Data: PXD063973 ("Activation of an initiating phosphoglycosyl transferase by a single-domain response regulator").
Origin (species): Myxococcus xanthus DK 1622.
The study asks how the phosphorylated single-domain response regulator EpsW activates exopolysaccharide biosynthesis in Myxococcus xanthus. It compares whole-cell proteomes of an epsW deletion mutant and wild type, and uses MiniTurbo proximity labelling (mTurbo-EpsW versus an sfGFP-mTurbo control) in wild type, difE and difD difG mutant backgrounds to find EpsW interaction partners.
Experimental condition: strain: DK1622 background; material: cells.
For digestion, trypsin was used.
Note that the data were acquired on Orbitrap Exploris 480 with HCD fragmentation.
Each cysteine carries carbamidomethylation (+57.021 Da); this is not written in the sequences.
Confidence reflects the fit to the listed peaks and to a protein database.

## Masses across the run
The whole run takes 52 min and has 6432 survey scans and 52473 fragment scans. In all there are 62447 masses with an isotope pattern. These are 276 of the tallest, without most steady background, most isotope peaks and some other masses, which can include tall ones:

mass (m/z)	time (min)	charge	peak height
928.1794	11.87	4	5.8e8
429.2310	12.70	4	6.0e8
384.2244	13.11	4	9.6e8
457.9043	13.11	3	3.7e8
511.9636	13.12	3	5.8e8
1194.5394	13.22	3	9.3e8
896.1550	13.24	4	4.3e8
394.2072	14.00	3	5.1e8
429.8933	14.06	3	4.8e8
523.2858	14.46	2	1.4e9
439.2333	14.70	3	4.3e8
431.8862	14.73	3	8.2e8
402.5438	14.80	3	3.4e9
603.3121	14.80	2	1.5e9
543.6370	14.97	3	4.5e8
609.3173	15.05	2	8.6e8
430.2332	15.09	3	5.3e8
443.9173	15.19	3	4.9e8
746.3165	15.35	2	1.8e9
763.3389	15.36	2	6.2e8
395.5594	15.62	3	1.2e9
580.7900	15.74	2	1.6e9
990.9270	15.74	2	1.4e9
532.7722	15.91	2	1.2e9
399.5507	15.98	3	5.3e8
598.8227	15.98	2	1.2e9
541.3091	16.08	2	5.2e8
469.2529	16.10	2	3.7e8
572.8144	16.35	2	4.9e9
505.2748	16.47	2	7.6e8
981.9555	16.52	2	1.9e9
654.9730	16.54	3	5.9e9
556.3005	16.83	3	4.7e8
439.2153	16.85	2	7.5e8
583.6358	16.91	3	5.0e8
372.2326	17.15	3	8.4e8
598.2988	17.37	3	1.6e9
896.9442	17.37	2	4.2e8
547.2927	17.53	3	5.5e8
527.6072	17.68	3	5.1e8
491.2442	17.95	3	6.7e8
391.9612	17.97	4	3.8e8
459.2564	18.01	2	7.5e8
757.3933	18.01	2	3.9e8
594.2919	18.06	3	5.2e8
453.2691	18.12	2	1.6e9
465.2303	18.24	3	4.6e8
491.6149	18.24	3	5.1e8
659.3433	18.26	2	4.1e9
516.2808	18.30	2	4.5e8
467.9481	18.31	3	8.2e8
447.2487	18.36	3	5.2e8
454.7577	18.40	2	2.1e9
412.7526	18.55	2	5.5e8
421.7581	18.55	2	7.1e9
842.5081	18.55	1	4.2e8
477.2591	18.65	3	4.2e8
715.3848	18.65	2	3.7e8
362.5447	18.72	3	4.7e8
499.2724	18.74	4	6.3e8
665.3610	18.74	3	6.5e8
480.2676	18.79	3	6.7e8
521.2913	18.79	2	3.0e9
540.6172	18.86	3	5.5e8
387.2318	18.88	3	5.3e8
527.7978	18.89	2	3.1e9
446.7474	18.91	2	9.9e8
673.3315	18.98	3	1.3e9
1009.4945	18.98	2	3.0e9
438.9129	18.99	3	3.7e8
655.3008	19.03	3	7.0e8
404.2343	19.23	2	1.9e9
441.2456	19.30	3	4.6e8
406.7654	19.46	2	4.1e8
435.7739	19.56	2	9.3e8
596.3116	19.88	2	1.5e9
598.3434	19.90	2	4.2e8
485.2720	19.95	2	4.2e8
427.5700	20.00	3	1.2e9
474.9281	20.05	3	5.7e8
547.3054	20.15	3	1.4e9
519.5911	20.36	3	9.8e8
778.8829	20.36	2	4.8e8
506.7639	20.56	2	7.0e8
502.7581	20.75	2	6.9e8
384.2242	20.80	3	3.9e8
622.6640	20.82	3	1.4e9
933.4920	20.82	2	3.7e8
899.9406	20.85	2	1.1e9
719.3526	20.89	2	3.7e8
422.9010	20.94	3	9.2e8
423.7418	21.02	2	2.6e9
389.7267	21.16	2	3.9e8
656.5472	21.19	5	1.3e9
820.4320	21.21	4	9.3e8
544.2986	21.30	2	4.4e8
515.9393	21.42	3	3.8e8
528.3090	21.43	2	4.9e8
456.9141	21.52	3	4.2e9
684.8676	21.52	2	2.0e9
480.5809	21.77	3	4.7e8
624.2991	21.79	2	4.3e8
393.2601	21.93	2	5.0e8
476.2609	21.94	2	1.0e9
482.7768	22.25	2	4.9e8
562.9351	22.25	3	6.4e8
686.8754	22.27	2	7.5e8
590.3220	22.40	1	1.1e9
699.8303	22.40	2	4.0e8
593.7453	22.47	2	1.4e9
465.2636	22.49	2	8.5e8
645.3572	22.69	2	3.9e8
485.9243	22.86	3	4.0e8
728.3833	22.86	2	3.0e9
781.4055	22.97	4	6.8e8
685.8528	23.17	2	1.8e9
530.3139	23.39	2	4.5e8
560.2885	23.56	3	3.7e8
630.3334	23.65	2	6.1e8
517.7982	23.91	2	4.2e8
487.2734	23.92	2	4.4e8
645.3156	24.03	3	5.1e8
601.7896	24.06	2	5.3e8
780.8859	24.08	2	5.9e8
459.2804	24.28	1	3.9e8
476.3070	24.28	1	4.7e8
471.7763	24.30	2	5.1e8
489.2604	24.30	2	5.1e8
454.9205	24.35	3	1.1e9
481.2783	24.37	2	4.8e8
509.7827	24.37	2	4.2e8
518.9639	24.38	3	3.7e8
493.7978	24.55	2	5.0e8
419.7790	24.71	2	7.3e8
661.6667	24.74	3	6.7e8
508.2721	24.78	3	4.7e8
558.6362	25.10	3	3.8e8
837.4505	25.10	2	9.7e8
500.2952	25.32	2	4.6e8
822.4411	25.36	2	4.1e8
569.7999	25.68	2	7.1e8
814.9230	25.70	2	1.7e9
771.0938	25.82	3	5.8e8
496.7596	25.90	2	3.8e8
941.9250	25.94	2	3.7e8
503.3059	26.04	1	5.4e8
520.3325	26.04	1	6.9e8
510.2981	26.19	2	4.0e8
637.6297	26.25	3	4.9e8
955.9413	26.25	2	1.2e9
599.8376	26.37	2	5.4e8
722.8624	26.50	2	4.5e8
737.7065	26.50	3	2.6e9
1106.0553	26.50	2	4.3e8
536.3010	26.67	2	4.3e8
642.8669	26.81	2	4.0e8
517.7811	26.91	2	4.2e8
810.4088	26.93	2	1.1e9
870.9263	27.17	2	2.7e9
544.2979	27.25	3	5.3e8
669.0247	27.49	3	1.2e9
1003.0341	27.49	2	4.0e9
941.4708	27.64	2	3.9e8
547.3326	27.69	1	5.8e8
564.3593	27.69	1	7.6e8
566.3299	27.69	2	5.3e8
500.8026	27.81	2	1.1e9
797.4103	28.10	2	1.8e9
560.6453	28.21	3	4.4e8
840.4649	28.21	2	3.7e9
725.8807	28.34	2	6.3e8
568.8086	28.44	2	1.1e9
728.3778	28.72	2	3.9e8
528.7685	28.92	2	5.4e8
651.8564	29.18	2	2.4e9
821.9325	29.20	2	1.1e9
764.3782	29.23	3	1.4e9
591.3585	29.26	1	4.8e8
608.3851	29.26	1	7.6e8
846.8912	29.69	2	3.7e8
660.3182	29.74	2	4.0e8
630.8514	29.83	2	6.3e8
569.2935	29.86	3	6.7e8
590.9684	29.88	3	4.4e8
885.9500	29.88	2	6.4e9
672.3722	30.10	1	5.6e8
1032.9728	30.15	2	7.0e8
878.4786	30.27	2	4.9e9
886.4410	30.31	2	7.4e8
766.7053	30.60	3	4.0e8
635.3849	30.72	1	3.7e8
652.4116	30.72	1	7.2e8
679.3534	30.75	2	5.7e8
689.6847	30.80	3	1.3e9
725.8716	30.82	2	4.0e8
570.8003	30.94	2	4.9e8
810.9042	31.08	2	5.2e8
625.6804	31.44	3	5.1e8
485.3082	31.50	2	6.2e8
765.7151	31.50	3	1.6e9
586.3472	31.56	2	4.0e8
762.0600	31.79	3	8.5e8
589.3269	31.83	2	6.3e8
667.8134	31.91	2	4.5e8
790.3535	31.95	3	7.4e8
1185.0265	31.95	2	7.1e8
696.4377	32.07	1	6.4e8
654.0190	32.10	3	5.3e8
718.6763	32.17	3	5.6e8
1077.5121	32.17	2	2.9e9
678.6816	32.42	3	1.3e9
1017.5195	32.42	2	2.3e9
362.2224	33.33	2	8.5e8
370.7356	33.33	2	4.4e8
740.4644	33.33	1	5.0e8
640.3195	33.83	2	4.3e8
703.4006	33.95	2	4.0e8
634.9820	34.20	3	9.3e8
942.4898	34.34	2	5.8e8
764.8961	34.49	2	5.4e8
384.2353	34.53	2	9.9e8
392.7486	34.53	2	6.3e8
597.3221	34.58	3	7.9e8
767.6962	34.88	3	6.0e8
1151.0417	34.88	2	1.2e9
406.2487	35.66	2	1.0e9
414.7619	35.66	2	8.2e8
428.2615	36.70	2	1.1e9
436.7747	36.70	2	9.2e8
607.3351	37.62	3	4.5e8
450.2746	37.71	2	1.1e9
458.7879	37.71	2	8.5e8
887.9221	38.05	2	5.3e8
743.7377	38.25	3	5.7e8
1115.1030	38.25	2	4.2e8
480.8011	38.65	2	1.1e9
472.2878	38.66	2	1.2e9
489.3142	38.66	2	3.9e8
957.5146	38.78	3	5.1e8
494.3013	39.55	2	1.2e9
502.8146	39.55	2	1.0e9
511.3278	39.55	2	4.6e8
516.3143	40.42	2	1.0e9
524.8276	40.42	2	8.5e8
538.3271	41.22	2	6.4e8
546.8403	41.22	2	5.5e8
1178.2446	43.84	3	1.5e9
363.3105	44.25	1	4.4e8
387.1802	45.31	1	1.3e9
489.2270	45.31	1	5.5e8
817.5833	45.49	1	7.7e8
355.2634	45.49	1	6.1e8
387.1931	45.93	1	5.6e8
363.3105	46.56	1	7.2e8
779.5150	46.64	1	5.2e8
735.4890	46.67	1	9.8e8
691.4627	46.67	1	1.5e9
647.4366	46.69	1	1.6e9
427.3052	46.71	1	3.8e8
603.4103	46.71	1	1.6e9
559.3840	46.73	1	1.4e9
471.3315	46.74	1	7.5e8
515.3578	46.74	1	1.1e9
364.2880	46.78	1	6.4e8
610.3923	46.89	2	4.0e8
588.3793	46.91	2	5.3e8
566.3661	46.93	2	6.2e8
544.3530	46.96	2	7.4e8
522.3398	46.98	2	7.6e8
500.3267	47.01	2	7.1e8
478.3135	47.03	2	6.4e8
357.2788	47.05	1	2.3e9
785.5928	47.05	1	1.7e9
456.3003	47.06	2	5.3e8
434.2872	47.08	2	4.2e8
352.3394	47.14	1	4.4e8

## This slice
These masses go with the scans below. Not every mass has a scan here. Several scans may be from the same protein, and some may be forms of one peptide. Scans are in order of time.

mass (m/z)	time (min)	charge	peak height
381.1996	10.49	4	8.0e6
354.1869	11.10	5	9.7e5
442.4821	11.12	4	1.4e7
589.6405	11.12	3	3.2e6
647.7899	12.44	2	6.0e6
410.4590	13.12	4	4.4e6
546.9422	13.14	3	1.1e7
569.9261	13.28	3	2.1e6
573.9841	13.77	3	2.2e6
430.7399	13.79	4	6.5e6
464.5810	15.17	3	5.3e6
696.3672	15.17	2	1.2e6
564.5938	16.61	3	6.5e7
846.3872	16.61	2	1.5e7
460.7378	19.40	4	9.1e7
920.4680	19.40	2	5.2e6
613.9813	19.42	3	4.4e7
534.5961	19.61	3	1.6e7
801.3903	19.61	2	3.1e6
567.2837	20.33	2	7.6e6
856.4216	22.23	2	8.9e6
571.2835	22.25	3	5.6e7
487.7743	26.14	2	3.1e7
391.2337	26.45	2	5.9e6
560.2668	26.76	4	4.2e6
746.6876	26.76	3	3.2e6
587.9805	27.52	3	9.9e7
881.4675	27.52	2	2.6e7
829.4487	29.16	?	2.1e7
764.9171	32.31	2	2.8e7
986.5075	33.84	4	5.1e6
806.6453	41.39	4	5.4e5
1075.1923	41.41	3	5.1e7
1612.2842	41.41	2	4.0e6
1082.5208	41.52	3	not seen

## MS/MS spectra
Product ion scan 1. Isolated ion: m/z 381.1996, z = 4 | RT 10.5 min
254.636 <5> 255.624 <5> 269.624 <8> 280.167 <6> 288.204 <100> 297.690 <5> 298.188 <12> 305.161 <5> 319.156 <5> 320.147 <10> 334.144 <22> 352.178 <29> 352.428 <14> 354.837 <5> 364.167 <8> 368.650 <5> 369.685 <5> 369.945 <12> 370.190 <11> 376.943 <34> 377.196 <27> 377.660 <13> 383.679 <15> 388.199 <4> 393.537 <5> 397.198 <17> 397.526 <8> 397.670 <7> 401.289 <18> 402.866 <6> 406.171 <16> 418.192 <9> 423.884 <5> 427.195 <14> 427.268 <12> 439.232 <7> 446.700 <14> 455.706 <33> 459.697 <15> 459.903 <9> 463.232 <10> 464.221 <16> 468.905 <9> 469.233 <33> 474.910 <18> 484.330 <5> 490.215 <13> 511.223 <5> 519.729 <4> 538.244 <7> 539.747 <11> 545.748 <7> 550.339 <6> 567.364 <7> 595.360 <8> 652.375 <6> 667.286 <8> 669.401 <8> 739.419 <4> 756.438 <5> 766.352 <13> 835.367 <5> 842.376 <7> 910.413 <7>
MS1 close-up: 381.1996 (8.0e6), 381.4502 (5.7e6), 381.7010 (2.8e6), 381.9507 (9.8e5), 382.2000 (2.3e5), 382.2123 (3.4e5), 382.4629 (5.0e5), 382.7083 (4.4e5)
Best hit: VHRDEESGQT[-18.0106]IIR
Posterior probability: 90%
Assignments:
254.636 → b4++
288.204 → y2+
297.690 → y5-H2O++
319.156 → b5++
376.943 → precursor-NH3++++
377.196 → precursor-NH3++++ 13C
383.679 → b6++
401.289 → y3+
418.192 → b7-H2O++
427.195 → b7++
446.700 → b8-H2O++
455.706 → b8++
474.910 → y12+++
484.330 → y4+
511.223 → b9-NH3++
595.360 → y5-NH3+
652.375 → y6-NH3+
669.401 → y6+
739.419 → y7-NH3+
756.438 → y7+
766.352 → b6+
835.367 → b7-H2O+
910.413 → b8+

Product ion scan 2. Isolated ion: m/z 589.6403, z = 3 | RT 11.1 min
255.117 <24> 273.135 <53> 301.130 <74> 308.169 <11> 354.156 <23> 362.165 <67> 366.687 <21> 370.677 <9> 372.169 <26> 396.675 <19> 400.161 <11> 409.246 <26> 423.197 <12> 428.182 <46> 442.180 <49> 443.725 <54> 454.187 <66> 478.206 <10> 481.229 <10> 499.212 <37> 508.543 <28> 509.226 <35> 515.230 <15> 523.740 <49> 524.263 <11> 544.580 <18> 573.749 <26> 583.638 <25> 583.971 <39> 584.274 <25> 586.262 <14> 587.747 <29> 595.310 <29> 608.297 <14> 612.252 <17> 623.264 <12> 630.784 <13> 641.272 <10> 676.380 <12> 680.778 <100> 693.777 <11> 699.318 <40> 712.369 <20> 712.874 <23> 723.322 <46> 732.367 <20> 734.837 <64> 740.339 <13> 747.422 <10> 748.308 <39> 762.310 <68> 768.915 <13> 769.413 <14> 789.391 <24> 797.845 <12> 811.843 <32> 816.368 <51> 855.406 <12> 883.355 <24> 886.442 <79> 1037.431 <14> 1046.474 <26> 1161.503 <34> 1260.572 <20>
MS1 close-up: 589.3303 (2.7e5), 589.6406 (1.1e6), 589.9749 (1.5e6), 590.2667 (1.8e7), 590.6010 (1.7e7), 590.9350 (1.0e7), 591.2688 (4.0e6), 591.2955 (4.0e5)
Best hit: ETISQKGEFAYTHKK
Posterior probability: 90%
Assignments:
583.638 → precursor-H2O+++
583.971 → precursor-NH3+++
676.380 → y5+
712.369 → y12++
712.874 → y12++ 13C
747.422 → y6+
768.915 → y13++
769.413 → y13++ 13C
855.406 → b8-H2O+

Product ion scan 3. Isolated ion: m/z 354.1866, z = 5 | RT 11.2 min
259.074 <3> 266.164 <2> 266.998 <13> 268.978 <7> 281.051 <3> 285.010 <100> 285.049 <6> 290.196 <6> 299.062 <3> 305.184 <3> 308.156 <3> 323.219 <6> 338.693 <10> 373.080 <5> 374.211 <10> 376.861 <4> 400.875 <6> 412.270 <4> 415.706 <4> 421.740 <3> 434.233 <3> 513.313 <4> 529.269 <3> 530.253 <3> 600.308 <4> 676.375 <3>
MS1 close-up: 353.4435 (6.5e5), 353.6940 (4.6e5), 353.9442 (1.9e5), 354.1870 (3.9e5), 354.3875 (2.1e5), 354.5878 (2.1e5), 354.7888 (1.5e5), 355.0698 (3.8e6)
Best hit: ETISQKGEFAYTHKK
Posterior probability: 90%
Assignments:
338.693 → y5++
374.211 → y6++
412.270 → y3+
513.313 → y4+
676.375 → y5+

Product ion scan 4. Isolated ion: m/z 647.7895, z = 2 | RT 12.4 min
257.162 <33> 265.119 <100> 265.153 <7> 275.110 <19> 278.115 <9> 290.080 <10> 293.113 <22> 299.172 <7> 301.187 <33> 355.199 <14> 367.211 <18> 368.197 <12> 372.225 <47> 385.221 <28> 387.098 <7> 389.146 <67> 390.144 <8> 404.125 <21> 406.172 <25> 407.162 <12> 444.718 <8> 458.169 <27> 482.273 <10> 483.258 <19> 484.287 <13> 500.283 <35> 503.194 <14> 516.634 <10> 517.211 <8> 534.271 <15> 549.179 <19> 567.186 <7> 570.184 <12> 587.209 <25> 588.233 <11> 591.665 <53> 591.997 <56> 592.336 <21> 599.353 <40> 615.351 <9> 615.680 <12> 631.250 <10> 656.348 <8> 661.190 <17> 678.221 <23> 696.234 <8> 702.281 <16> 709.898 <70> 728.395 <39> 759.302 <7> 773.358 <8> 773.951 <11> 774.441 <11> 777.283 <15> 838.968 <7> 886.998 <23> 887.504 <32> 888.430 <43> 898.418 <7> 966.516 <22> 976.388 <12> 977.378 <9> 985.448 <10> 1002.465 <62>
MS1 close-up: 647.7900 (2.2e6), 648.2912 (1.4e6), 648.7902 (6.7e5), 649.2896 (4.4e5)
Best hit: EYNCEVQAGKP
Posterior probability: 99%
Assignments:
257.162 → internal AGK
265.119 → a2+
278.115 → internal YN
290.080 → internal CE
293.113 → b2+
299.172 → internal VQA
301.187 → y3+
355.199 → y4-NH3+
372.225 → y4+
385.221 → internal QAGK
389.146 → b3-H2O+
404.125 → internal NCE
407.162 → b3+
444.718 → y8++
483.258 → y5-NH3+
500.283 → y5+
503.194 → internal NCEV
517.211 → internal CEVQ
549.179 → b4-H2O+
567.186 → b4+
599.353 → y6+
678.221 → b5-H2O+
696.234 → b5+
728.395 → y7+
777.283 → b6-H2O+
888.430 → y8+
976.388 → b8-H2O+
977.378 → b8-NH3+
985.448 → y9-NH3+
1002.465 → y9+

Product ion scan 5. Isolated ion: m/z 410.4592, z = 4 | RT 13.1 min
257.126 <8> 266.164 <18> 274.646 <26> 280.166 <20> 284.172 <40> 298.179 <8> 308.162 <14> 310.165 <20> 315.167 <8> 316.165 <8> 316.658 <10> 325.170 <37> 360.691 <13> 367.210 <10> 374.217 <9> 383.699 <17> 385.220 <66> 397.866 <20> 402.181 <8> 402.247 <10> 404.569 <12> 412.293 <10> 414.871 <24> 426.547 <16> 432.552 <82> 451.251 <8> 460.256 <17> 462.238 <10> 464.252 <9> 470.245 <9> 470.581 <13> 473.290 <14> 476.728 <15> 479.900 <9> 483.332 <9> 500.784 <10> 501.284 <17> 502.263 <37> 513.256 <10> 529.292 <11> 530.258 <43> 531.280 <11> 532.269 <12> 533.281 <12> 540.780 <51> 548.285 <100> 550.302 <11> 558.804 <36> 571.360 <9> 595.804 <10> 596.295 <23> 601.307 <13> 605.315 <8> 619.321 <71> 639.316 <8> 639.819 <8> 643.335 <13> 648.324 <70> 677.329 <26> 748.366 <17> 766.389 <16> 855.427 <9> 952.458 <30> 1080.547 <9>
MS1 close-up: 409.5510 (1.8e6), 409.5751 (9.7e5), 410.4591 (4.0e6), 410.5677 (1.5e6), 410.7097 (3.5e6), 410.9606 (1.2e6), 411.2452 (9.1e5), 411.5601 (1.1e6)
Against scan 3, this peptide measures about 128.09 Da lighter. Moved by the same mass, divided by the ion's charge: that scan's y4+ to 385.220 (y3+ here), y5+ to 548.285 (y4+ here), y5++ to 274.646 (y4++ here), y6++ to 310.165 (y5++ here).
Best hit: ETISQKGEFAYTHK
Posterior probability: 99%
Assignments:
266.164 → y2-H2O+
274.646 → y4++
284.172 → y2+
310.165 → y5++
315.167 → internal KGE
367.210 → y3-H2O+
383.699 → y6++
385.220 → y3+
402.181 → internal YTH
432.552 → y11+++
462.238 → internal KGEF
470.245 → y12+++
470.581 → y12+++ 13C
476.728 → y8++
532.269 → y9-NH3++
540.780 → y9++
548.285 → y4+
595.804 → y10-H2O++
596.295 → y10-NH3++
601.307 → y5-H2O+
619.321 → y5+
639.316 → y11-H2O++
639.819 → y11-NH3++
648.324 → y11++
766.389 → y6+
855.427 → b8-H2O+
952.458 → y8+
1080.547 → y9+

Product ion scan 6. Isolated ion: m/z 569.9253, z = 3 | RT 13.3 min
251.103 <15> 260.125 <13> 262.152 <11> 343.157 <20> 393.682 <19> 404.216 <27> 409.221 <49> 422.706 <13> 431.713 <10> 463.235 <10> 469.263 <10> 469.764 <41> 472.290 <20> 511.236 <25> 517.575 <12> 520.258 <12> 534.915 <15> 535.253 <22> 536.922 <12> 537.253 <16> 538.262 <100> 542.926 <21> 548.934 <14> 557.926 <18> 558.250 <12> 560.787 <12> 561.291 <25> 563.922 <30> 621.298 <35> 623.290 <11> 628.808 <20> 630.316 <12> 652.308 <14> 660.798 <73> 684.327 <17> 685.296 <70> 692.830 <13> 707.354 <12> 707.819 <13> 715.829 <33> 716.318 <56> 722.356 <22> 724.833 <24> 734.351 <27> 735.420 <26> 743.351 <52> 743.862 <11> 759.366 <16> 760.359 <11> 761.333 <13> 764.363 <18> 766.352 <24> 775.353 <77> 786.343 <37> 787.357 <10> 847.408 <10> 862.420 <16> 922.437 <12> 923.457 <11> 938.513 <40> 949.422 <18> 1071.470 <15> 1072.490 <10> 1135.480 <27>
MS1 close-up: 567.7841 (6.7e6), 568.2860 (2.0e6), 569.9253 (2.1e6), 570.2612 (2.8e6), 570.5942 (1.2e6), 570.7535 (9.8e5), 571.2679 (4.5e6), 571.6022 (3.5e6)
Best hit: SATQGKGEYTM[+15.9949]EFSR
Posterior probability: 99%
Assignments:
260.125 → b3+
262.152 → y2+
343.157 → y5++
393.682 → y6++
409.221 → y3+
520.258 → y4-H2O+
538.262 → y4+
563.922 → precursor-H2O+++
621.298 → y5-CH4SO+
623.290 → y10-H2O++
630.316 → b7+
660.798 → y11++
685.296 → y5+
692.830 → y12-CH4SO++
715.829 → y12-H2O++
716.318 → y12-NH3++
724.833 → y12++
743.351 → y13-CH4SO++
759.366 → b8+
766.352 → y13-H2O++
775.353 → y13++
786.343 → y6+
922.437 → b9+
949.422 → y7+
1135.480 → y9+

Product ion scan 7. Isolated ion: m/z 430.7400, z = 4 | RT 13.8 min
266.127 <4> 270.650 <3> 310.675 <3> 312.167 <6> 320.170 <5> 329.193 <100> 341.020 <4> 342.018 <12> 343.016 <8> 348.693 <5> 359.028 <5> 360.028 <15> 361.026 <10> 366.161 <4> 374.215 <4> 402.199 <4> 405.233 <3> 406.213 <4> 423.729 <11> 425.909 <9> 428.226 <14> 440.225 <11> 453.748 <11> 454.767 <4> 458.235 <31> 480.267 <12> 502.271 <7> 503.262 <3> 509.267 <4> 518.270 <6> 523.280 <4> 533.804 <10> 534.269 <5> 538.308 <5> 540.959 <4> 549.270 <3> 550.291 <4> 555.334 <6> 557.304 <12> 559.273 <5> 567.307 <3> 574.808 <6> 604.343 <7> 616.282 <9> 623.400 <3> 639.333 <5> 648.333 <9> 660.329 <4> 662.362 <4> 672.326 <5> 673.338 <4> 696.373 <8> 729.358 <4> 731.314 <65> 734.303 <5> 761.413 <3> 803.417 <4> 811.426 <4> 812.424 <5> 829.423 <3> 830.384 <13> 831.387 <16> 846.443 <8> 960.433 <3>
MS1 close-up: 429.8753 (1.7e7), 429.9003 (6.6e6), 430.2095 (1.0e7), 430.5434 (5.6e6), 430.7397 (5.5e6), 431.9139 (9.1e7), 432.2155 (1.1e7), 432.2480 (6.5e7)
Best hit: VTKGDFIINQSNQKK
Posterior probability: 90%
Assignments:
423.729 → y7++
480.267 → y8++
540.959 → y14+++
550.291 → b10-NH3++
604.343 → y5+
648.333 → b6+
696.373 → y12++
761.413 → b7+
829.423 → y7-NH3+
846.443 → y7+
Probably mixed in: GRVDMGDVEPGR [z=3] - y3+ 329.193, b4+ 428.226, y4+ 458.235, y5+ 557.304, y7+ 729.358, b7+ 731.314, b8+ 830.384

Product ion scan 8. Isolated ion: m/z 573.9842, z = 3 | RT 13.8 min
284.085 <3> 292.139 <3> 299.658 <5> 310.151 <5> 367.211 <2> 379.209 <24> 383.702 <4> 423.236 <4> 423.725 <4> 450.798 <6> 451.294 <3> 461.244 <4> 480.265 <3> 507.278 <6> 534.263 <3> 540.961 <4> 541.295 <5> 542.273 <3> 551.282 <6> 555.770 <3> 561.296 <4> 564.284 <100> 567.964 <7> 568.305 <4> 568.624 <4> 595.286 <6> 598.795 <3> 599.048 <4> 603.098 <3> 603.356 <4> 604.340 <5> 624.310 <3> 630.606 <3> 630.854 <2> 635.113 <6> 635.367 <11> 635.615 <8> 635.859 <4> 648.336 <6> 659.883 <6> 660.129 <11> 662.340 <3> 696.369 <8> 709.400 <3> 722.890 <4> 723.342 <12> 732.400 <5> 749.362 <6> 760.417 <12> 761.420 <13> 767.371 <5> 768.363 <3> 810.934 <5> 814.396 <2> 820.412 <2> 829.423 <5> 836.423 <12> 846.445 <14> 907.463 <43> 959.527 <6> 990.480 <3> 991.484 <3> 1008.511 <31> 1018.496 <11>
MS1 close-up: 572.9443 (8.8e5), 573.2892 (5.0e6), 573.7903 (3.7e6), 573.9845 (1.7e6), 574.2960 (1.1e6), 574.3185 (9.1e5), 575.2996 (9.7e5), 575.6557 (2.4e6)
Same neutral mass as scan 7, in a different charge state and at about the same time. Recurring here: scan 7's b6+, b7+, y5+, y7+, y7++, y8++, y12++ and y14+++.
Best hit: VTKGDFIINQSNQKK
Posterior probability: 99%
Assignments:
423.725 → y7++
480.265 → y8++
507.278 → y13+++
540.961 → y14+++
541.295 → y14+++ 13C
568.305 → precursor-NH3+++
604.340 → y5+
648.336 → b6+
696.369 → y12++
732.400 → y6+
760.417 → y13++
761.420 → b7+
810.934 → y14++
829.423 → y7-NH3+
846.445 → y7+
959.527 → y8+

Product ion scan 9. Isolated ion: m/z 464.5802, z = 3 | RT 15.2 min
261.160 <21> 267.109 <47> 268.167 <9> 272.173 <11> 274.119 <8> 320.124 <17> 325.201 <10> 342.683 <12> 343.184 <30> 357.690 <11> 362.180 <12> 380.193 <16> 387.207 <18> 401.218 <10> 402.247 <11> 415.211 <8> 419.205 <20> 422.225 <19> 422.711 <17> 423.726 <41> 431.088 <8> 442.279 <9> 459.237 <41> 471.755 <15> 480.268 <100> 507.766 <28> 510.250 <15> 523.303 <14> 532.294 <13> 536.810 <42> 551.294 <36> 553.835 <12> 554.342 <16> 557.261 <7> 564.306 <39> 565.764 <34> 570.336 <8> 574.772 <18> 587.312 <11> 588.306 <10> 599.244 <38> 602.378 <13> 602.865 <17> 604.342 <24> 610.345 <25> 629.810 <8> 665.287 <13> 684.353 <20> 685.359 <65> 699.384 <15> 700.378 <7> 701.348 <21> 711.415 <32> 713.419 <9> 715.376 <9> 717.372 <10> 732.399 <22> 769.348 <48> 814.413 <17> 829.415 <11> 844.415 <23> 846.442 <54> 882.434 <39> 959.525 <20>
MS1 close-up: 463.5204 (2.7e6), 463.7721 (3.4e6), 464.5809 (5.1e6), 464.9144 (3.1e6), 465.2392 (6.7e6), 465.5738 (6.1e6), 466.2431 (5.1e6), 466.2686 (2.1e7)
Compared with scan 8, the neutral mass is about 328.21 Da lighter. The peaks in common include scan 8's y5+, y6+, y7+, y7++, y8+ and y8++. Moved by the same mass: scan 8's b6+ to 320.124 (b3+ here).
Best hit: GDFIINQSNQKK
Posterior probability: 99%
Assignments:
320.124 → b3+
415.211 → y7-NH3++
423.726 → y7++
471.755 → y8-NH3++
480.268 → y8++
536.810 → y9++
587.312 → y5-NH3+
604.342 → y5+
610.345 → y10++
715.376 → y6-NH3+
732.399 → y6+
829.415 → y7-NH3+
846.442 → y7+
959.525 → y8+

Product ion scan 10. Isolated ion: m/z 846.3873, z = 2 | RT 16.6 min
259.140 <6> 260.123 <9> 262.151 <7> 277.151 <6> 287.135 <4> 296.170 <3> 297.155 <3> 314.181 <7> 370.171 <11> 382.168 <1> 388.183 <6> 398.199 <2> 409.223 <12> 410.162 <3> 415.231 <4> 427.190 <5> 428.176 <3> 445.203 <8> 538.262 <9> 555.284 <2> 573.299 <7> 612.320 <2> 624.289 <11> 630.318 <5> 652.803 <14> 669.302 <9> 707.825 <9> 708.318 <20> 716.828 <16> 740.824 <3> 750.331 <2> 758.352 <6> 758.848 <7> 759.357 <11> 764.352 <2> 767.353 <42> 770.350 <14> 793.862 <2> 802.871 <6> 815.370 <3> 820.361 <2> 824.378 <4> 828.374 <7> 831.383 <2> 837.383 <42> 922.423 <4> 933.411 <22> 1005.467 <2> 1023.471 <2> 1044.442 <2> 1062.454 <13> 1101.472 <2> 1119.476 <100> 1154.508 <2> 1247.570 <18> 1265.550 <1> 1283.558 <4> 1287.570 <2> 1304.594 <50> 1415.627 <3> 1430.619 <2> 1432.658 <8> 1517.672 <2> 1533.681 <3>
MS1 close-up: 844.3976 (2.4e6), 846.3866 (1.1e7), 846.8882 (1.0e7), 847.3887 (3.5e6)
Compared with scan 6, this peptide measures about 15.99 Da lighter. The peaks in common include scan 6's b3+, b7+, b8+, b9+, y2+, y3+ and y4+. Shifted by that mass, divided by the ion's charge: scan 6's y5+ to 669.302, y6+ to 770.350, y7+ to 933.411, y9+ to 1119.476, y11++ to 652.803.
Best hit: SATQGKGEYTMEFSR
Posterior probability: 99%
Assignments:
260.123 → b3+
262.151 → y2+
287.135 → internal TQG
314.181 → internal QGK
370.171 → b4-H2O+
388.183 → b4+
409.223 → y3+
415.231 → internal TQGK
427.190 → b5-H2O+
428.176 → b5-NH3+
445.203 → b5+
538.262 → y4+
555.284 → b6-H2O+
573.299 → b6+
624.289 → y10++
630.318 → b7+
652.803 → y11++
669.302 → y5+
707.825 → y12-H2O++
708.318 → y12-NH3++
716.828 → y12++
750.331 → b14-H2O++
758.352 → y13-H2O++
758.848 → y13-NH3++
759.357 → b8+
767.353 → y13++
770.350 → y6+
793.862 → y14-H2O++
802.871 → y14++
837.383 → precursor-H2O++
922.423 → b9+
933.411 → y7+
1005.467 → b10-H2O+
1023.471 → b10+
1044.442 → y8-H2O+
1062.454 → y8+
1101.472 → y9-H2O+
1119.476 → y9+
1154.508 → b11+
1247.570 → y10+
1265.550 → b12-H2O+
1283.558 → b12+
1287.570 → y11-NH3+
1304.594 → y11+
1415.627 → y12-NH3+
1430.619 → b13+
1432.658 → y12+

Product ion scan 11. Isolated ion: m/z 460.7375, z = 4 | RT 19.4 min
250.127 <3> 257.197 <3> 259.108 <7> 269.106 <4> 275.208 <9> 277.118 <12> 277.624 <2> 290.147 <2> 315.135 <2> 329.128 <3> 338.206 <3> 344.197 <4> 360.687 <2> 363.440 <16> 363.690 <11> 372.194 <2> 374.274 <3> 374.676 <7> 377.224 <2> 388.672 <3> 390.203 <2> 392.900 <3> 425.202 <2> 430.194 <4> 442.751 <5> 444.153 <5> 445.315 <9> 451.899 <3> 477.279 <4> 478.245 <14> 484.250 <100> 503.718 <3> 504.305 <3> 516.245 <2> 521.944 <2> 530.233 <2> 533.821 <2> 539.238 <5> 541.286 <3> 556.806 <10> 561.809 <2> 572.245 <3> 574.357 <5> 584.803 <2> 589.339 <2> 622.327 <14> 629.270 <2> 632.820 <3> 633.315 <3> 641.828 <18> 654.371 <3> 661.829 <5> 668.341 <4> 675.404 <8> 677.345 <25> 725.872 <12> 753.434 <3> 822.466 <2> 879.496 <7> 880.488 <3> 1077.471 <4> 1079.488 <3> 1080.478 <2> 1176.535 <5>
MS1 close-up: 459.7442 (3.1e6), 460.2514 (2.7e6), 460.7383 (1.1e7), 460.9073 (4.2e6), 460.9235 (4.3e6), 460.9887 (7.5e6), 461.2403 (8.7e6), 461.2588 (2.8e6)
Best hit: EFIPACDKGFTEAVKK
Posterior probability: 99%
Assignments:
257.197 → y2-H2O+
259.108 → b2-H2O+
275.208 → y2+
277.118 → b2+
329.128 → internal PAC
338.206 → y6++
363.440 → y13++++
363.690 → y13++++ 13C
372.194 → b3-H2O+
374.274 → y3+
390.203 → b3+
444.153 → internal PACD
445.315 → y4+
451.899 → y12+++
484.250 → y13+++
521.944 → y14+++
561.809 → y10++
574.357 → y5+
629.270 → internal PACDKG
632.820 → y11-H2O++
633.315 → y11-NH3++
641.828 → y11++
668.341 → y12-H2O++
675.404 → y6+
677.345 → y12++
725.872 → y13++
822.466 → y7+
879.496 → y8+

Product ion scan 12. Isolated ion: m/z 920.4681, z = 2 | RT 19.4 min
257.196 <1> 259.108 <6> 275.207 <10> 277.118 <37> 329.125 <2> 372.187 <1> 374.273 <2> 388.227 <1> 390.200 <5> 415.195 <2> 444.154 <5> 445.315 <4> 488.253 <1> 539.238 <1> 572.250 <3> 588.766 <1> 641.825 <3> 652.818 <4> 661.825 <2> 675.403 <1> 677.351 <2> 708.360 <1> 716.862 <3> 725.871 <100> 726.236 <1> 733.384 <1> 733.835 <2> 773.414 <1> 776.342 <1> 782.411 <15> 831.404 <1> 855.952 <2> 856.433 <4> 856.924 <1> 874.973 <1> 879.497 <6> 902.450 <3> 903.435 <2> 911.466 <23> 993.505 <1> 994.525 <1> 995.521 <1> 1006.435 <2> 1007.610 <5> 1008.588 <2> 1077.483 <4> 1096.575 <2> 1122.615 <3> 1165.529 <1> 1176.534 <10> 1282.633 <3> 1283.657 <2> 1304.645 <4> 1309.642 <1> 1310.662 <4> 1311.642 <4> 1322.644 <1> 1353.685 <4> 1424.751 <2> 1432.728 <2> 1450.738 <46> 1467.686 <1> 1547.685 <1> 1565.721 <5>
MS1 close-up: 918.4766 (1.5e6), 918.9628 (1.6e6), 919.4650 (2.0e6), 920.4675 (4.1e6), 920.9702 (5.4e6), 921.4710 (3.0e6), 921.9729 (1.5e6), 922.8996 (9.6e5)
The same neutral mass as scan 11, at another charge and at about the same time. The peaks in common include scan 11's y2+, y3+, y4+, y6+, y8+, y11++, y12++ and y13++.
Best hit: EFIPACDKGFTEAVKK
Posterior probability: 99%
Assignments:
257.196 → y2-H2O+
259.108 → b2-H2O+
275.207 → y2+
277.118 → b2+
329.125 → internal PAC
372.187 → b3-H2O+
374.273 → y3+
390.200 → b3+
444.154 → internal PACD
445.315 → y4+
572.250 → internal PACDK
641.825 → y11++
675.403 → y6+
677.351 → y12++
716.862 → y13-H2O++
725.871 → y13++
733.835 → b13++
773.414 → y14-H2O++
782.411 → y14++
855.952 → y15++
879.497 → y8+
911.466 → precursor-H2O++
1122.615 → y10+
1165.529 → b10+
1282.633 → y11+
1353.685 → y12+
1432.728 → y13-H2O+
1450.738 → y13+
1565.721 → b14+

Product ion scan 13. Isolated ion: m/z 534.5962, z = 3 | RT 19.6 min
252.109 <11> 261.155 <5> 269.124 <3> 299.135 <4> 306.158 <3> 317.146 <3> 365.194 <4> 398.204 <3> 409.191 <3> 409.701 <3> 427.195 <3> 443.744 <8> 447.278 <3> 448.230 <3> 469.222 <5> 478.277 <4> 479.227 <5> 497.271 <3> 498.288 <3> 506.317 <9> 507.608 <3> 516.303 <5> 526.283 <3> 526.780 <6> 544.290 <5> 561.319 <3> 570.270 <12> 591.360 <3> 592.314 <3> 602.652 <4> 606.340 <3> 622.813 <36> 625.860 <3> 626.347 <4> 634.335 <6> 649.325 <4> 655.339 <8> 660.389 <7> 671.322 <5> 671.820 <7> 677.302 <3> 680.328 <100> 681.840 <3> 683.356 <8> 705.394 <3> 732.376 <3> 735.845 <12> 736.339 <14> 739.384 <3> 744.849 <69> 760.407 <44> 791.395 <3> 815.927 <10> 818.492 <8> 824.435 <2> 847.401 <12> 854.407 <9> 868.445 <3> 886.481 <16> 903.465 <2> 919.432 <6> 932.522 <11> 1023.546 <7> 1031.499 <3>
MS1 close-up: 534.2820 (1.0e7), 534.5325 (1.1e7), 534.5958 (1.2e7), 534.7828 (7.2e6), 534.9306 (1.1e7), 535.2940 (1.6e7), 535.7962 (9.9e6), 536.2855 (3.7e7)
Best hit: LEDGRYGQLTYMR
Posterior probability: 99%
Assignments:
306.158 → y2+
469.222 → y3+
570.270 → y4+
622.813 → y10++
671.322 → y11-H2O++
671.820 → y11-NH3++
680.328 → y11++
683.356 → y5+
735.845 → y12-H2O++
736.339 → y12-NH3++
744.849 → y12++
868.445 → y7+
919.432 → b8+
1031.499 → y8+
Probably mixed in: HNLLLSMNK [z=2] - b2+ 252.109, y2+ 261.155, b3+ 365.194, b4+ 478.277, y4+ 479.227, b5+ 591.360, y5+ 592.314, y6+ 705.394, y8+ 932.522

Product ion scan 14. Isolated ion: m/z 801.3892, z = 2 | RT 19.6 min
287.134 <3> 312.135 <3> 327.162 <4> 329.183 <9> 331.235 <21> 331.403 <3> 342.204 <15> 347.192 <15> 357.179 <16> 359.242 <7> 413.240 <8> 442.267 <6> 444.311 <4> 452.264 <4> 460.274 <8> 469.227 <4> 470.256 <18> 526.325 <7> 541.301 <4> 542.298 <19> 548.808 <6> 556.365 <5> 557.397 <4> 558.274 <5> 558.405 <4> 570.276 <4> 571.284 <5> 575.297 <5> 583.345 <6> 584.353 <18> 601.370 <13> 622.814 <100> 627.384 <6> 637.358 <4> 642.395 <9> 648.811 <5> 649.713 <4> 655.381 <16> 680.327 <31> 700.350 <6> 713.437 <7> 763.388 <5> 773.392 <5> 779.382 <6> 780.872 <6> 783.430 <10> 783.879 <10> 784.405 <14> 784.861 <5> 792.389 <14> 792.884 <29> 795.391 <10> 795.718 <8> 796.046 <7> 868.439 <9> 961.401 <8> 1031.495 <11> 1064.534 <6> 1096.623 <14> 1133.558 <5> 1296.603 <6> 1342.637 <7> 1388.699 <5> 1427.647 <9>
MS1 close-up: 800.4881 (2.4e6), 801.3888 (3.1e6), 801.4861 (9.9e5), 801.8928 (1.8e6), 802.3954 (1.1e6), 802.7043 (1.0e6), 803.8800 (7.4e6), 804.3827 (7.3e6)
The same neutral mass as scan 13, in a different charge state and at about the same time. Shared peaks include scan 13's y3+, y4+, y7+, y8+, y10++ and y11++.
Best hit: LEDGRYGQLTYMR
Posterior probability: 99%
Assignments:
469.227 → y3+
558.274 → b10-H2O++
570.276 → y4+
571.284 → b5+
622.814 → y10++
648.811 → b11++
680.327 → y11++
792.389 → precursor-H2O++
792.884 → precursor-NH3++
868.439 → y7+
1031.495 → y8+
1133.558 → b10+
1296.603 → b11+
1342.637 → y11-NH3+
1427.647 → b12+

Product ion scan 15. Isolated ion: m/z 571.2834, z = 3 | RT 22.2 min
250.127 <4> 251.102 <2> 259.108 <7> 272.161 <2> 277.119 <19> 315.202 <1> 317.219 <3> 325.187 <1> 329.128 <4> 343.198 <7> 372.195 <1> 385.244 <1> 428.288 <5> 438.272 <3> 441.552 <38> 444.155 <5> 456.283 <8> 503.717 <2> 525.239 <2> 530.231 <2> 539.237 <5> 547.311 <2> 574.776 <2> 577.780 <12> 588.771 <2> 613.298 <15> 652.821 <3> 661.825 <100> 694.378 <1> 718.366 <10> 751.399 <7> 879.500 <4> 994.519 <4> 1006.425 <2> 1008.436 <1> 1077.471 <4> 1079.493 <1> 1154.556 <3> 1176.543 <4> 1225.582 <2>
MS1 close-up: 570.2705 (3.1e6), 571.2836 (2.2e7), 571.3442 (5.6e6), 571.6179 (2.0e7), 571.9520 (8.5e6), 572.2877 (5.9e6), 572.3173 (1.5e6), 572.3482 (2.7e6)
Compared with scan 11, this peptide measures about 128.09 Da lighter. Shared peaks include that scan's b2+. Moved by the same mass, divided by the ion's charge: that scan's y4+ to 317.219 (y3+ here), y6+ to 547.311 (y5+ here), y7+ to 694.378 (y6+ here), y8+ to 751.399 (y7+ here), y11++ to 577.780 (y10++ here).
Best hit: EFIPACDKGFTEAVK
Posterior probability: 99%
Assignments:
259.108 → b2-H2O+
277.119 → b2+
317.219 → y3+
329.128 → internal PAC
372.195 → b3-H2O+
441.552 → y12+++
444.155 → internal PACD
547.311 → y5+
577.780 → y10++
613.298 → y11++
652.821 → y12-H2O++
661.825 → y12++
694.378 → y6+
718.366 → y13++
751.399 → y7+
879.500 → y8+
994.519 → y9+
1154.556 → y10+
1225.582 → y11+

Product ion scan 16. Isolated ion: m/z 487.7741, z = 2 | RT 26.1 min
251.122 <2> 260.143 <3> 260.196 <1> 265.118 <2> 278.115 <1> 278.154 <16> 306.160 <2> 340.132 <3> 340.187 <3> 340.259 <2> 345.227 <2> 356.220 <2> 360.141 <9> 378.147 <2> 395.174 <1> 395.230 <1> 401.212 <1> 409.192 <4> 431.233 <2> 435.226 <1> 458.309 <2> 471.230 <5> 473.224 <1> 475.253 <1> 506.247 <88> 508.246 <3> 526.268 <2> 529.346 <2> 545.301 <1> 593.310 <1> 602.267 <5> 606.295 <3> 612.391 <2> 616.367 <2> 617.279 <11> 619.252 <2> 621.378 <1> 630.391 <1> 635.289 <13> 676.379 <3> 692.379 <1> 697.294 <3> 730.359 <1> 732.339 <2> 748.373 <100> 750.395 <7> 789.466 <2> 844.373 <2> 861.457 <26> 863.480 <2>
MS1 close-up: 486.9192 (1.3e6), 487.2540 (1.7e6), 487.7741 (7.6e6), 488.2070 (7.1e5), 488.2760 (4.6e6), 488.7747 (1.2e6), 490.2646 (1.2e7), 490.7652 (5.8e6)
Best hit: IILEPMMK
Posterior probability: 99%
Assignments:
260.143 → y2-H2O+
278.154 → y2+
340.187 → internal LEP
340.259 → b3+
356.220 → internal ILE
360.141 → internal PMM
409.192 → y3+
431.233 → y7++
471.230 → internal LEPM
506.247 → y4+
617.279 → y5-H2O+
635.289 → y5+
730.359 → y6-H2O+
748.373 → y6+
861.457 → y7+

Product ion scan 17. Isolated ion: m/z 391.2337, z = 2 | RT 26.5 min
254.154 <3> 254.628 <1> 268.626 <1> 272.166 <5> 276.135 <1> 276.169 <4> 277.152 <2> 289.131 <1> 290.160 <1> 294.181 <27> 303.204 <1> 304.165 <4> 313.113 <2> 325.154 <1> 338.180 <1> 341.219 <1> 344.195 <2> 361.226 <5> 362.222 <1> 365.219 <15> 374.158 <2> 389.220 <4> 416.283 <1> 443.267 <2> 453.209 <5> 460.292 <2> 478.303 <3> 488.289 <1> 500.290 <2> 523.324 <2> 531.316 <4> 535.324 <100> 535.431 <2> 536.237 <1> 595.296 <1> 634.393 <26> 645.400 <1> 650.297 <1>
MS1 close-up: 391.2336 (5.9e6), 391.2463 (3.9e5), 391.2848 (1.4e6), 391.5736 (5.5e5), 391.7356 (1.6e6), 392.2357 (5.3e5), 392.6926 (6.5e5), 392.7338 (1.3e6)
Best hit: FVGLAFK
Posterior probability: 99%
Assignments:
276.169 → a3+
277.152 → y2-NH3+
294.181 → y2+
304.165 → b3+
341.219 → internal VGLA
365.219 → y3+
389.220 → internal GLAF
460.292 → y4-H2O+
478.303 → y4+
488.289 → b5+
535.324 → y5+
634.393 → y6+

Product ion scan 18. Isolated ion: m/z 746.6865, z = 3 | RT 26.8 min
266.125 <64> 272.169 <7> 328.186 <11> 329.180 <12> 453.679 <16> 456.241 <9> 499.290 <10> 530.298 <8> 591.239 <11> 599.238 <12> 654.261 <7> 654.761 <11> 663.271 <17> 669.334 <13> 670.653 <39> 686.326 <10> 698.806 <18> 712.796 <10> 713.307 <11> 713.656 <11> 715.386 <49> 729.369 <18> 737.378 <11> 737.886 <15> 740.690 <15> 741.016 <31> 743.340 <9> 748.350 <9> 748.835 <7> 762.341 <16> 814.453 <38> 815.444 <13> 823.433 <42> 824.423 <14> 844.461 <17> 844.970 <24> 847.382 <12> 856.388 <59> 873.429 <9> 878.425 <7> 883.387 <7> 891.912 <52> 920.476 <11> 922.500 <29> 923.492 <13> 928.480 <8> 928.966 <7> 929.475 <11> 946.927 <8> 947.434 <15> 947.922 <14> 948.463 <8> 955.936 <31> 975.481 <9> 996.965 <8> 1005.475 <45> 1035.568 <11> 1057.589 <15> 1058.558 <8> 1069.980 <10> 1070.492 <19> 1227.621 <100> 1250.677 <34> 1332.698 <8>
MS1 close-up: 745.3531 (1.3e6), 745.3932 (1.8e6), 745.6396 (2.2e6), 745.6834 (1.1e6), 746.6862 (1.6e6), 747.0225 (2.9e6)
Best hit: VEVQAPEDFQGSVVGQLNQR with a calcium ion in place of two protons (+37.947 Da); the site is not settled
Posterior probability: 90%
Assignments:
328.186 → b3+
456.241 → b4+
530.298 → y4+
670.653 → y18+++
715.386 → y6+
740.690 → precursor-H2O+++
741.016 → precursor-NH3+++
743.340 → y13++
814.453 → y7+
847.382 → y15-H2O++
856.388 → y15++
883.387 → y16-NH3++
891.912 → y16++
946.927 → y17-H2O++
947.434 → y17-NH3++
955.936 → y17++
996.965 → y18-NH3++
1005.475 → y18++
1057.589 → y10+
1069.980 → y19++
1332.698 → y12+

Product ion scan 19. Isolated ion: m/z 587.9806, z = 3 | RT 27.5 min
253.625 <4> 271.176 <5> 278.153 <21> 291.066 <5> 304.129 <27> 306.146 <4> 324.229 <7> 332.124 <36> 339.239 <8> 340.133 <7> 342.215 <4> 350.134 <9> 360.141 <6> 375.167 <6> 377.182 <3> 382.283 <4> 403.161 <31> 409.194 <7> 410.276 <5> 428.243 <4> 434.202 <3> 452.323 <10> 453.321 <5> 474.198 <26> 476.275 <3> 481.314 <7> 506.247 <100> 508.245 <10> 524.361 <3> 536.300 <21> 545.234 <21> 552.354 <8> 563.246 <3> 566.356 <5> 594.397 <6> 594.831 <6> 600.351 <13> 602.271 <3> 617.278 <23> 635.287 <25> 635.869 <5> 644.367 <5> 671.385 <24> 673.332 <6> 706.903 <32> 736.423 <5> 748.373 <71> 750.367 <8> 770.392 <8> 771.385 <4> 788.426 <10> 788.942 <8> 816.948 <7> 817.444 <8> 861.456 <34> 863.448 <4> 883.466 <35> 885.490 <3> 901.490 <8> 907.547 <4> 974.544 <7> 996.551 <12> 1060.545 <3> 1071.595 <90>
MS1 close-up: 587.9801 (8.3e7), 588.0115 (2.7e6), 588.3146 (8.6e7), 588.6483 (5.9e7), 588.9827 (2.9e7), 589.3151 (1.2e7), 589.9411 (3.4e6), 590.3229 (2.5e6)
Compared with scan 16, this peptide measures about 787.39 Da heavier. The peaks in common include that scan's y2+, y3+, y4+, y5+, y6+ and y7+.
Best hit: EGYAAAKPIILEPMMK
Posterior probability: 99%
Assignments:
253.625 → y4++
271.176 → internal AAK
278.153 → y2+
306.146 → internal YAA
324.229 → internal PII
332.124 → b3-H2O+
339.239 → internal KPI
342.215 → internal AAAK
350.134 → b3+
360.141 → internal PMM
377.182 → internal YAAA
403.161 → b4-H2O+
409.194 → y3+
410.276 → internal AKPI
452.323 → internal KPII
474.198 → b5-H2O+
506.247 → y4+
536.300 → y9++
545.234 → b6-H2O+
563.246 → b6+
566.356 → internal PIILE
600.351 → y10++
617.278 → y5-H2O+
635.287 → y5+
635.869 → y11++
671.385 → y12++
673.332 → b7-H2O+
706.903 → y13++
748.373 → y6+
770.392 → b8-H2O+
788.426 → y14++
816.948 → y15++
817.444 → y15++ 13C
861.456 → y7+
883.466 → b9-H2O+
974.544 → y8+
996.551 → b10-H2O+
1071.595 → y9+

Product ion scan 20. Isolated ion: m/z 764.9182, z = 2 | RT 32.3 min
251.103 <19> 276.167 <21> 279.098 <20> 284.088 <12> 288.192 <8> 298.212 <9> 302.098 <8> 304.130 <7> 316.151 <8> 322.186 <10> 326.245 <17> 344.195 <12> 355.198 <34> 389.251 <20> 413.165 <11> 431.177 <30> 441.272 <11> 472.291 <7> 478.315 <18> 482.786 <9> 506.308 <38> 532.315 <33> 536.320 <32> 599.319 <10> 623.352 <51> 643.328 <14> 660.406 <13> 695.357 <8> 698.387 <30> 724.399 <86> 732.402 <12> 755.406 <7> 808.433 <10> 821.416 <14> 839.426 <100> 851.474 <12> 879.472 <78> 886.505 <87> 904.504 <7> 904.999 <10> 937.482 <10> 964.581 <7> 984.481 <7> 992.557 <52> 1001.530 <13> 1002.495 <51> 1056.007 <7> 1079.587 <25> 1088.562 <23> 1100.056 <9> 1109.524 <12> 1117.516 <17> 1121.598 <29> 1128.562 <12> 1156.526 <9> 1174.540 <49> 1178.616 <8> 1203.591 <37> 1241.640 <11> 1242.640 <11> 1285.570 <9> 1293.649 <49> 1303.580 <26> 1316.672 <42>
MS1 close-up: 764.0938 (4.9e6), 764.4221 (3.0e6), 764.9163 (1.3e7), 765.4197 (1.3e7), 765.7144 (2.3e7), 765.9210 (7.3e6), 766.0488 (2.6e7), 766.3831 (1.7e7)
Best hit: VILDSDPEKPFVGL
Posterior probability: 99%
Assignments:
288.192 → y3+
316.151 → internal LDS
326.245 → b3+
344.195 → internal PFV
355.198 → internal PEK
431.177 → internal LDSD
441.272 → b4+
472.291 → internal KPFV
532.315 → y5+
599.319 → internal PEKPF
643.328 → b6+
660.406 → y6+
698.387 → internal PEKPFV
886.505 → y8+
1001.530 → y9+
1088.562 → y10+
1203.591 → y11+
1241.640 → b11+
1242.640 → b11+ 13C
1316.672 → y12+

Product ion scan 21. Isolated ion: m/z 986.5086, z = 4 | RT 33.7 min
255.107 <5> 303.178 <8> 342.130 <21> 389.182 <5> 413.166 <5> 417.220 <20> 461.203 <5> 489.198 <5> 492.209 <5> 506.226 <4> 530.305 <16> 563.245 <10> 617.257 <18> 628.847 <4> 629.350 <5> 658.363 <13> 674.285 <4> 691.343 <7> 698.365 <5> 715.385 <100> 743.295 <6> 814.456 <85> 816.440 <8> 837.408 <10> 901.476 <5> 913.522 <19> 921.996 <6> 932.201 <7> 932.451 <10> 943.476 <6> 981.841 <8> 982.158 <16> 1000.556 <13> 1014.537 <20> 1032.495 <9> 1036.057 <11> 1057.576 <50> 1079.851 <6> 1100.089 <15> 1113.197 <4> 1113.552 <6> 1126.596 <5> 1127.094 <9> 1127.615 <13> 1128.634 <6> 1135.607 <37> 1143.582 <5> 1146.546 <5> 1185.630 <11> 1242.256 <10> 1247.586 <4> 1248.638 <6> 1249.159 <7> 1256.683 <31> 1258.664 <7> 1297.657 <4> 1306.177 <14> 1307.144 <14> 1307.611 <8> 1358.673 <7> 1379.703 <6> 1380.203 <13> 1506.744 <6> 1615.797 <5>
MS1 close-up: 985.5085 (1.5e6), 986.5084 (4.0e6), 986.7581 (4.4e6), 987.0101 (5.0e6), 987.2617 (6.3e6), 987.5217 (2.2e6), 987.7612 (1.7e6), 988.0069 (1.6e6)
Relative to scan 18, this peptide measures about 1704.97 Da heavier. The peaks in common include scan 18's y4+, y6+, y7+ and y10+.
Best hit: EGYAAAKPIILEPMMKVEVQAPEDFQGSVVGQLNQR
Posterior probability: 99%
Assignments:
303.178 → y2+
342.130 → internal PED
413.166 → internal APED
417.220 → y3+
489.198 → internal PEDF
492.209 → b5+
530.305 → y4+
563.245 → b6+
617.257 → internal PEDFQ
628.847 → b12++
629.350 → b12++ 13C
658.363 → y5+
691.343 → b7+
698.365 → y6-NH3+
715.385 → y6+
814.456 → y7+
837.408 → y15++
901.476 → b9+
913.522 → y8+
921.996 → b17++
981.841 → b27+++
1000.556 → y9+
1036.057 → b19++
1057.576 → y10+
1100.089 → b20++
1126.596 → b21-H2O++
1127.094 → b21-NH3++
1127.615 → y30+++
1135.607 → b21++
1185.630 → y11+
1248.638 → b23++
1256.683 → b12+
1297.657 → b24-NH3++
1306.177 → b24++
1379.703 → b25++
1380.203 → b25++ 13C
1506.744 → b28-H2O++
1615.797 → b15+

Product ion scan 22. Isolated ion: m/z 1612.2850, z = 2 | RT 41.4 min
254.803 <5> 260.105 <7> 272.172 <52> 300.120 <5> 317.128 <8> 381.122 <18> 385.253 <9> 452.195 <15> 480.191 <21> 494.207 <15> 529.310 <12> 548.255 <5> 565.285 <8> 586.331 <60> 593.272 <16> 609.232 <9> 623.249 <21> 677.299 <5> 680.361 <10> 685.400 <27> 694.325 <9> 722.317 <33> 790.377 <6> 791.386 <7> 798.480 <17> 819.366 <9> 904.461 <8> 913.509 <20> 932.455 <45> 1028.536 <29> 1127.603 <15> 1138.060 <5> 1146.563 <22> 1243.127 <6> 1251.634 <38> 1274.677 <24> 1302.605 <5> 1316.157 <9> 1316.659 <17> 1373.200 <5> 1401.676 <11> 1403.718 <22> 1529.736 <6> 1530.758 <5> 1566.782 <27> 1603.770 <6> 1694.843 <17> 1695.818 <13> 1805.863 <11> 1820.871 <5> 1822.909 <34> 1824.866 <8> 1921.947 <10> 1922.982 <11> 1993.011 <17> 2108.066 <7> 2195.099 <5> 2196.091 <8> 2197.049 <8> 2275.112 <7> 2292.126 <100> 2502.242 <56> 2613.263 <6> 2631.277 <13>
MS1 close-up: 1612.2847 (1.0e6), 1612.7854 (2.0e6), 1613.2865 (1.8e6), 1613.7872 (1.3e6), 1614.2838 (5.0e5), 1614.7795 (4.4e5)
Best hit: VCGYIEPLPSDAVQQYEFVDDIVGGSIPR
Posterior probability: 99%
Assignments:
260.105 → b2+
272.172 → y2+
300.120 → internal PSD
317.128 → b3+
381.122 → internal CGY
385.253 → y3+
452.195 → a4+
480.191 → b4+
494.207 → internal CGYI
529.310 → y5+
565.285 → a5+
586.331 → y6+
593.272 → b5+
685.400 → y7+
694.325 → a6+
722.317 → b6+
798.480 → y8+
819.366 → b7+
904.461 → a8+
913.509 → y9+
932.455 → b8+
1028.536 → y10+
1127.603 → y11+
1138.060 → y21-NH3++
1146.563 → y21++
1243.127 → y23-NH3++
1251.634 → y23++
1274.677 → y12+
1302.605 → b12+
1316.157 → y24++
1316.659 → y24++ 13C
1401.676 → b13+
1403.718 → y13+
1529.736 → b14+
1566.782 → y14+
1603.770 → precursor-NH3++
1694.843 → y15+
1805.863 → y16-NH3+
1820.871 → b16+
1822.909 → y16+
1921.947 → y17+
1993.011 → y18+
2108.066 → y19+
2195.099 → y20+
2196.091 → y20+ 13C
2275.112 → y21-NH3+
2292.126 → y21+
2502.242 → y23+
2613.263 → y24-H2O+
2631.277 → y24+

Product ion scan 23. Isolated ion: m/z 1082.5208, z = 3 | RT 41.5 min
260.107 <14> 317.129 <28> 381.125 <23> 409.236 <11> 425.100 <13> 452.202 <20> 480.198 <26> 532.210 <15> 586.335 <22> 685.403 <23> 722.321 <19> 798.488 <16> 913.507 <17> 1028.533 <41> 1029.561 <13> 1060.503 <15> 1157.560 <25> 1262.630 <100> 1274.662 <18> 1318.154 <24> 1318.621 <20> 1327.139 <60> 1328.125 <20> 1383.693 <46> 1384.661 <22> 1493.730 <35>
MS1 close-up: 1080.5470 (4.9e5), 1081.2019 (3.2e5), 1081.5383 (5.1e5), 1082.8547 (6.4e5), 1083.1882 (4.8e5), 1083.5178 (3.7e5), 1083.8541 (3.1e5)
Best hit: VCGYIEPLPSDAVQQYEFVDDIVGGSIPR with a sodium ion in place of a proton (+21.982 Da); the site is not settled
Posterior probability: 40%
Could also be: another sequence or form (60%)
Assignments:
260.107 → b2+
317.129 → b3+
381.125 → internal CGY
480.198 → b4+
586.335 → y6+
685.403 → y7+
722.321 → b6+
798.488 → y8+
913.507 → y9+
1028.533 → y10+
1157.560 → y21++
1262.630 → y23++
1274.662 → y12+
1318.154 → y24-H2O++
1318.621 → y24-NH3++
1327.139 → y24++
1383.693 → y25++
1493.730 → y27++

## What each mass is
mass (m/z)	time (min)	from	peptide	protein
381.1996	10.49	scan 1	VHRDEESGQT[-18.0106]IIR	fusA1
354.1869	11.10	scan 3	ETISQKGEFAYTHKK	fusA1
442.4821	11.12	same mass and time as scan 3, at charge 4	ETISQKGEFAYTHKK	fusA1
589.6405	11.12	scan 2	ETISQKGEFAYTHKK	fusA1
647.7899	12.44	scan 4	EYNCEVQAGKP	fusA1
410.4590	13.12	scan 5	ETISQKGEFAYTHK	fusA1
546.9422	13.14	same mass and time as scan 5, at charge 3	ETISQKGEFAYTHK	fusA1
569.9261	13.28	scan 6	SATQGKGEYTM[+15.9949]EFSR	fusA1
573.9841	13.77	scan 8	VTKGDFIINQSNQKK	fusA1
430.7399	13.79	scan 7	VTKGDFIINQSNQKK	fusA1
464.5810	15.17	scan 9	GDFIINQSNQKK	fusA1
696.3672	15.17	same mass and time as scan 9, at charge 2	GDFIINQSNQKK	fusA1
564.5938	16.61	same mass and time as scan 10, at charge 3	SATQGKGEYTMEFSR	fusA1
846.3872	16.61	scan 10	SATQGKGEYTMEFSR	fusA1
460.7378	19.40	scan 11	EFIPACDKGFTEAVKK	fusA1
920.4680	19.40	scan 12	EFIPACDKGFTEAVKK	fusA1
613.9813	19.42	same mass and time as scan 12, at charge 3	EFIPACDKGFTEAVKK	fusA1
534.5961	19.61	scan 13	LEDGRYGQLTYMR	fusA1
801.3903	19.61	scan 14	LEDGRYGQLTYMR	fusA1
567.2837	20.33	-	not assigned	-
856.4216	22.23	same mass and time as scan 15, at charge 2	EFIPACDKGFTEAVK	fusA1
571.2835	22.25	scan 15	EFIPACDKGFTEAVK	fusA1
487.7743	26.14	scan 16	IILEPMMK	fusA1
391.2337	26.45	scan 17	FVGLAFK	fusA1
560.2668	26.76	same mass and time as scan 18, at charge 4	VEVQAPEDFQGSVVGQLNQR, carrying a calcium ion in place of two protons (+37.947 Da) at an undetermined site	fusA1
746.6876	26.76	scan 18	VEVQAPEDFQGSVVGQLNQR plus a calcium ion in place of two protons (+37.947 Da), site not determined	fusA1
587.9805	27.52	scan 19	EGYAAAKPIILEPMMK	fusA1
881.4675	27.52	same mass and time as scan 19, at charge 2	EGYAAAKPIILEPMMK	fusA1
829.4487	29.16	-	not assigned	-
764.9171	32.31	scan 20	VILDSDPEKPFVGL	fusA1
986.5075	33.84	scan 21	EGYAAAKPIILEPMMKVEVQAPEDFQGSVVGQLNQR	fusA1
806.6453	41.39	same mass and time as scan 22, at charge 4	VCGYIEPLPSDAVQQYEFVDDIVGGSIPR	fusA1
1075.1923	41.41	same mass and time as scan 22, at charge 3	VCGYIEPLPSDAVQQYEFVDDIVGGSIPR	fusA1
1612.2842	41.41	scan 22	VCGYIEPLPSDAVQQYEFVDDIVGGSIPR	fusA1
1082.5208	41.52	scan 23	VCGYIEPLPSDAVQQYEFVDDIVGGSIPR plus a sodium ion in place of a proton (+21.982 Da), site not determined (only a guess)	fusA1, if the peptide is right

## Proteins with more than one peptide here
- Scans 1, 2, 3, 4, 5, 6, 7, 8, 9, 10, 11, 12, 13, 14, 15, 16, 17, 18, 19, 20, 21 and 22: 17 peptides of Elongation factor G 1 (fusA1, Q1D9P5). These scans cover residues 301-330, 336-350, 439-451, 468-478, 484-498, 509-553, 593-628 and 662-676 of its 704 residues. Scan 23 may belong here too.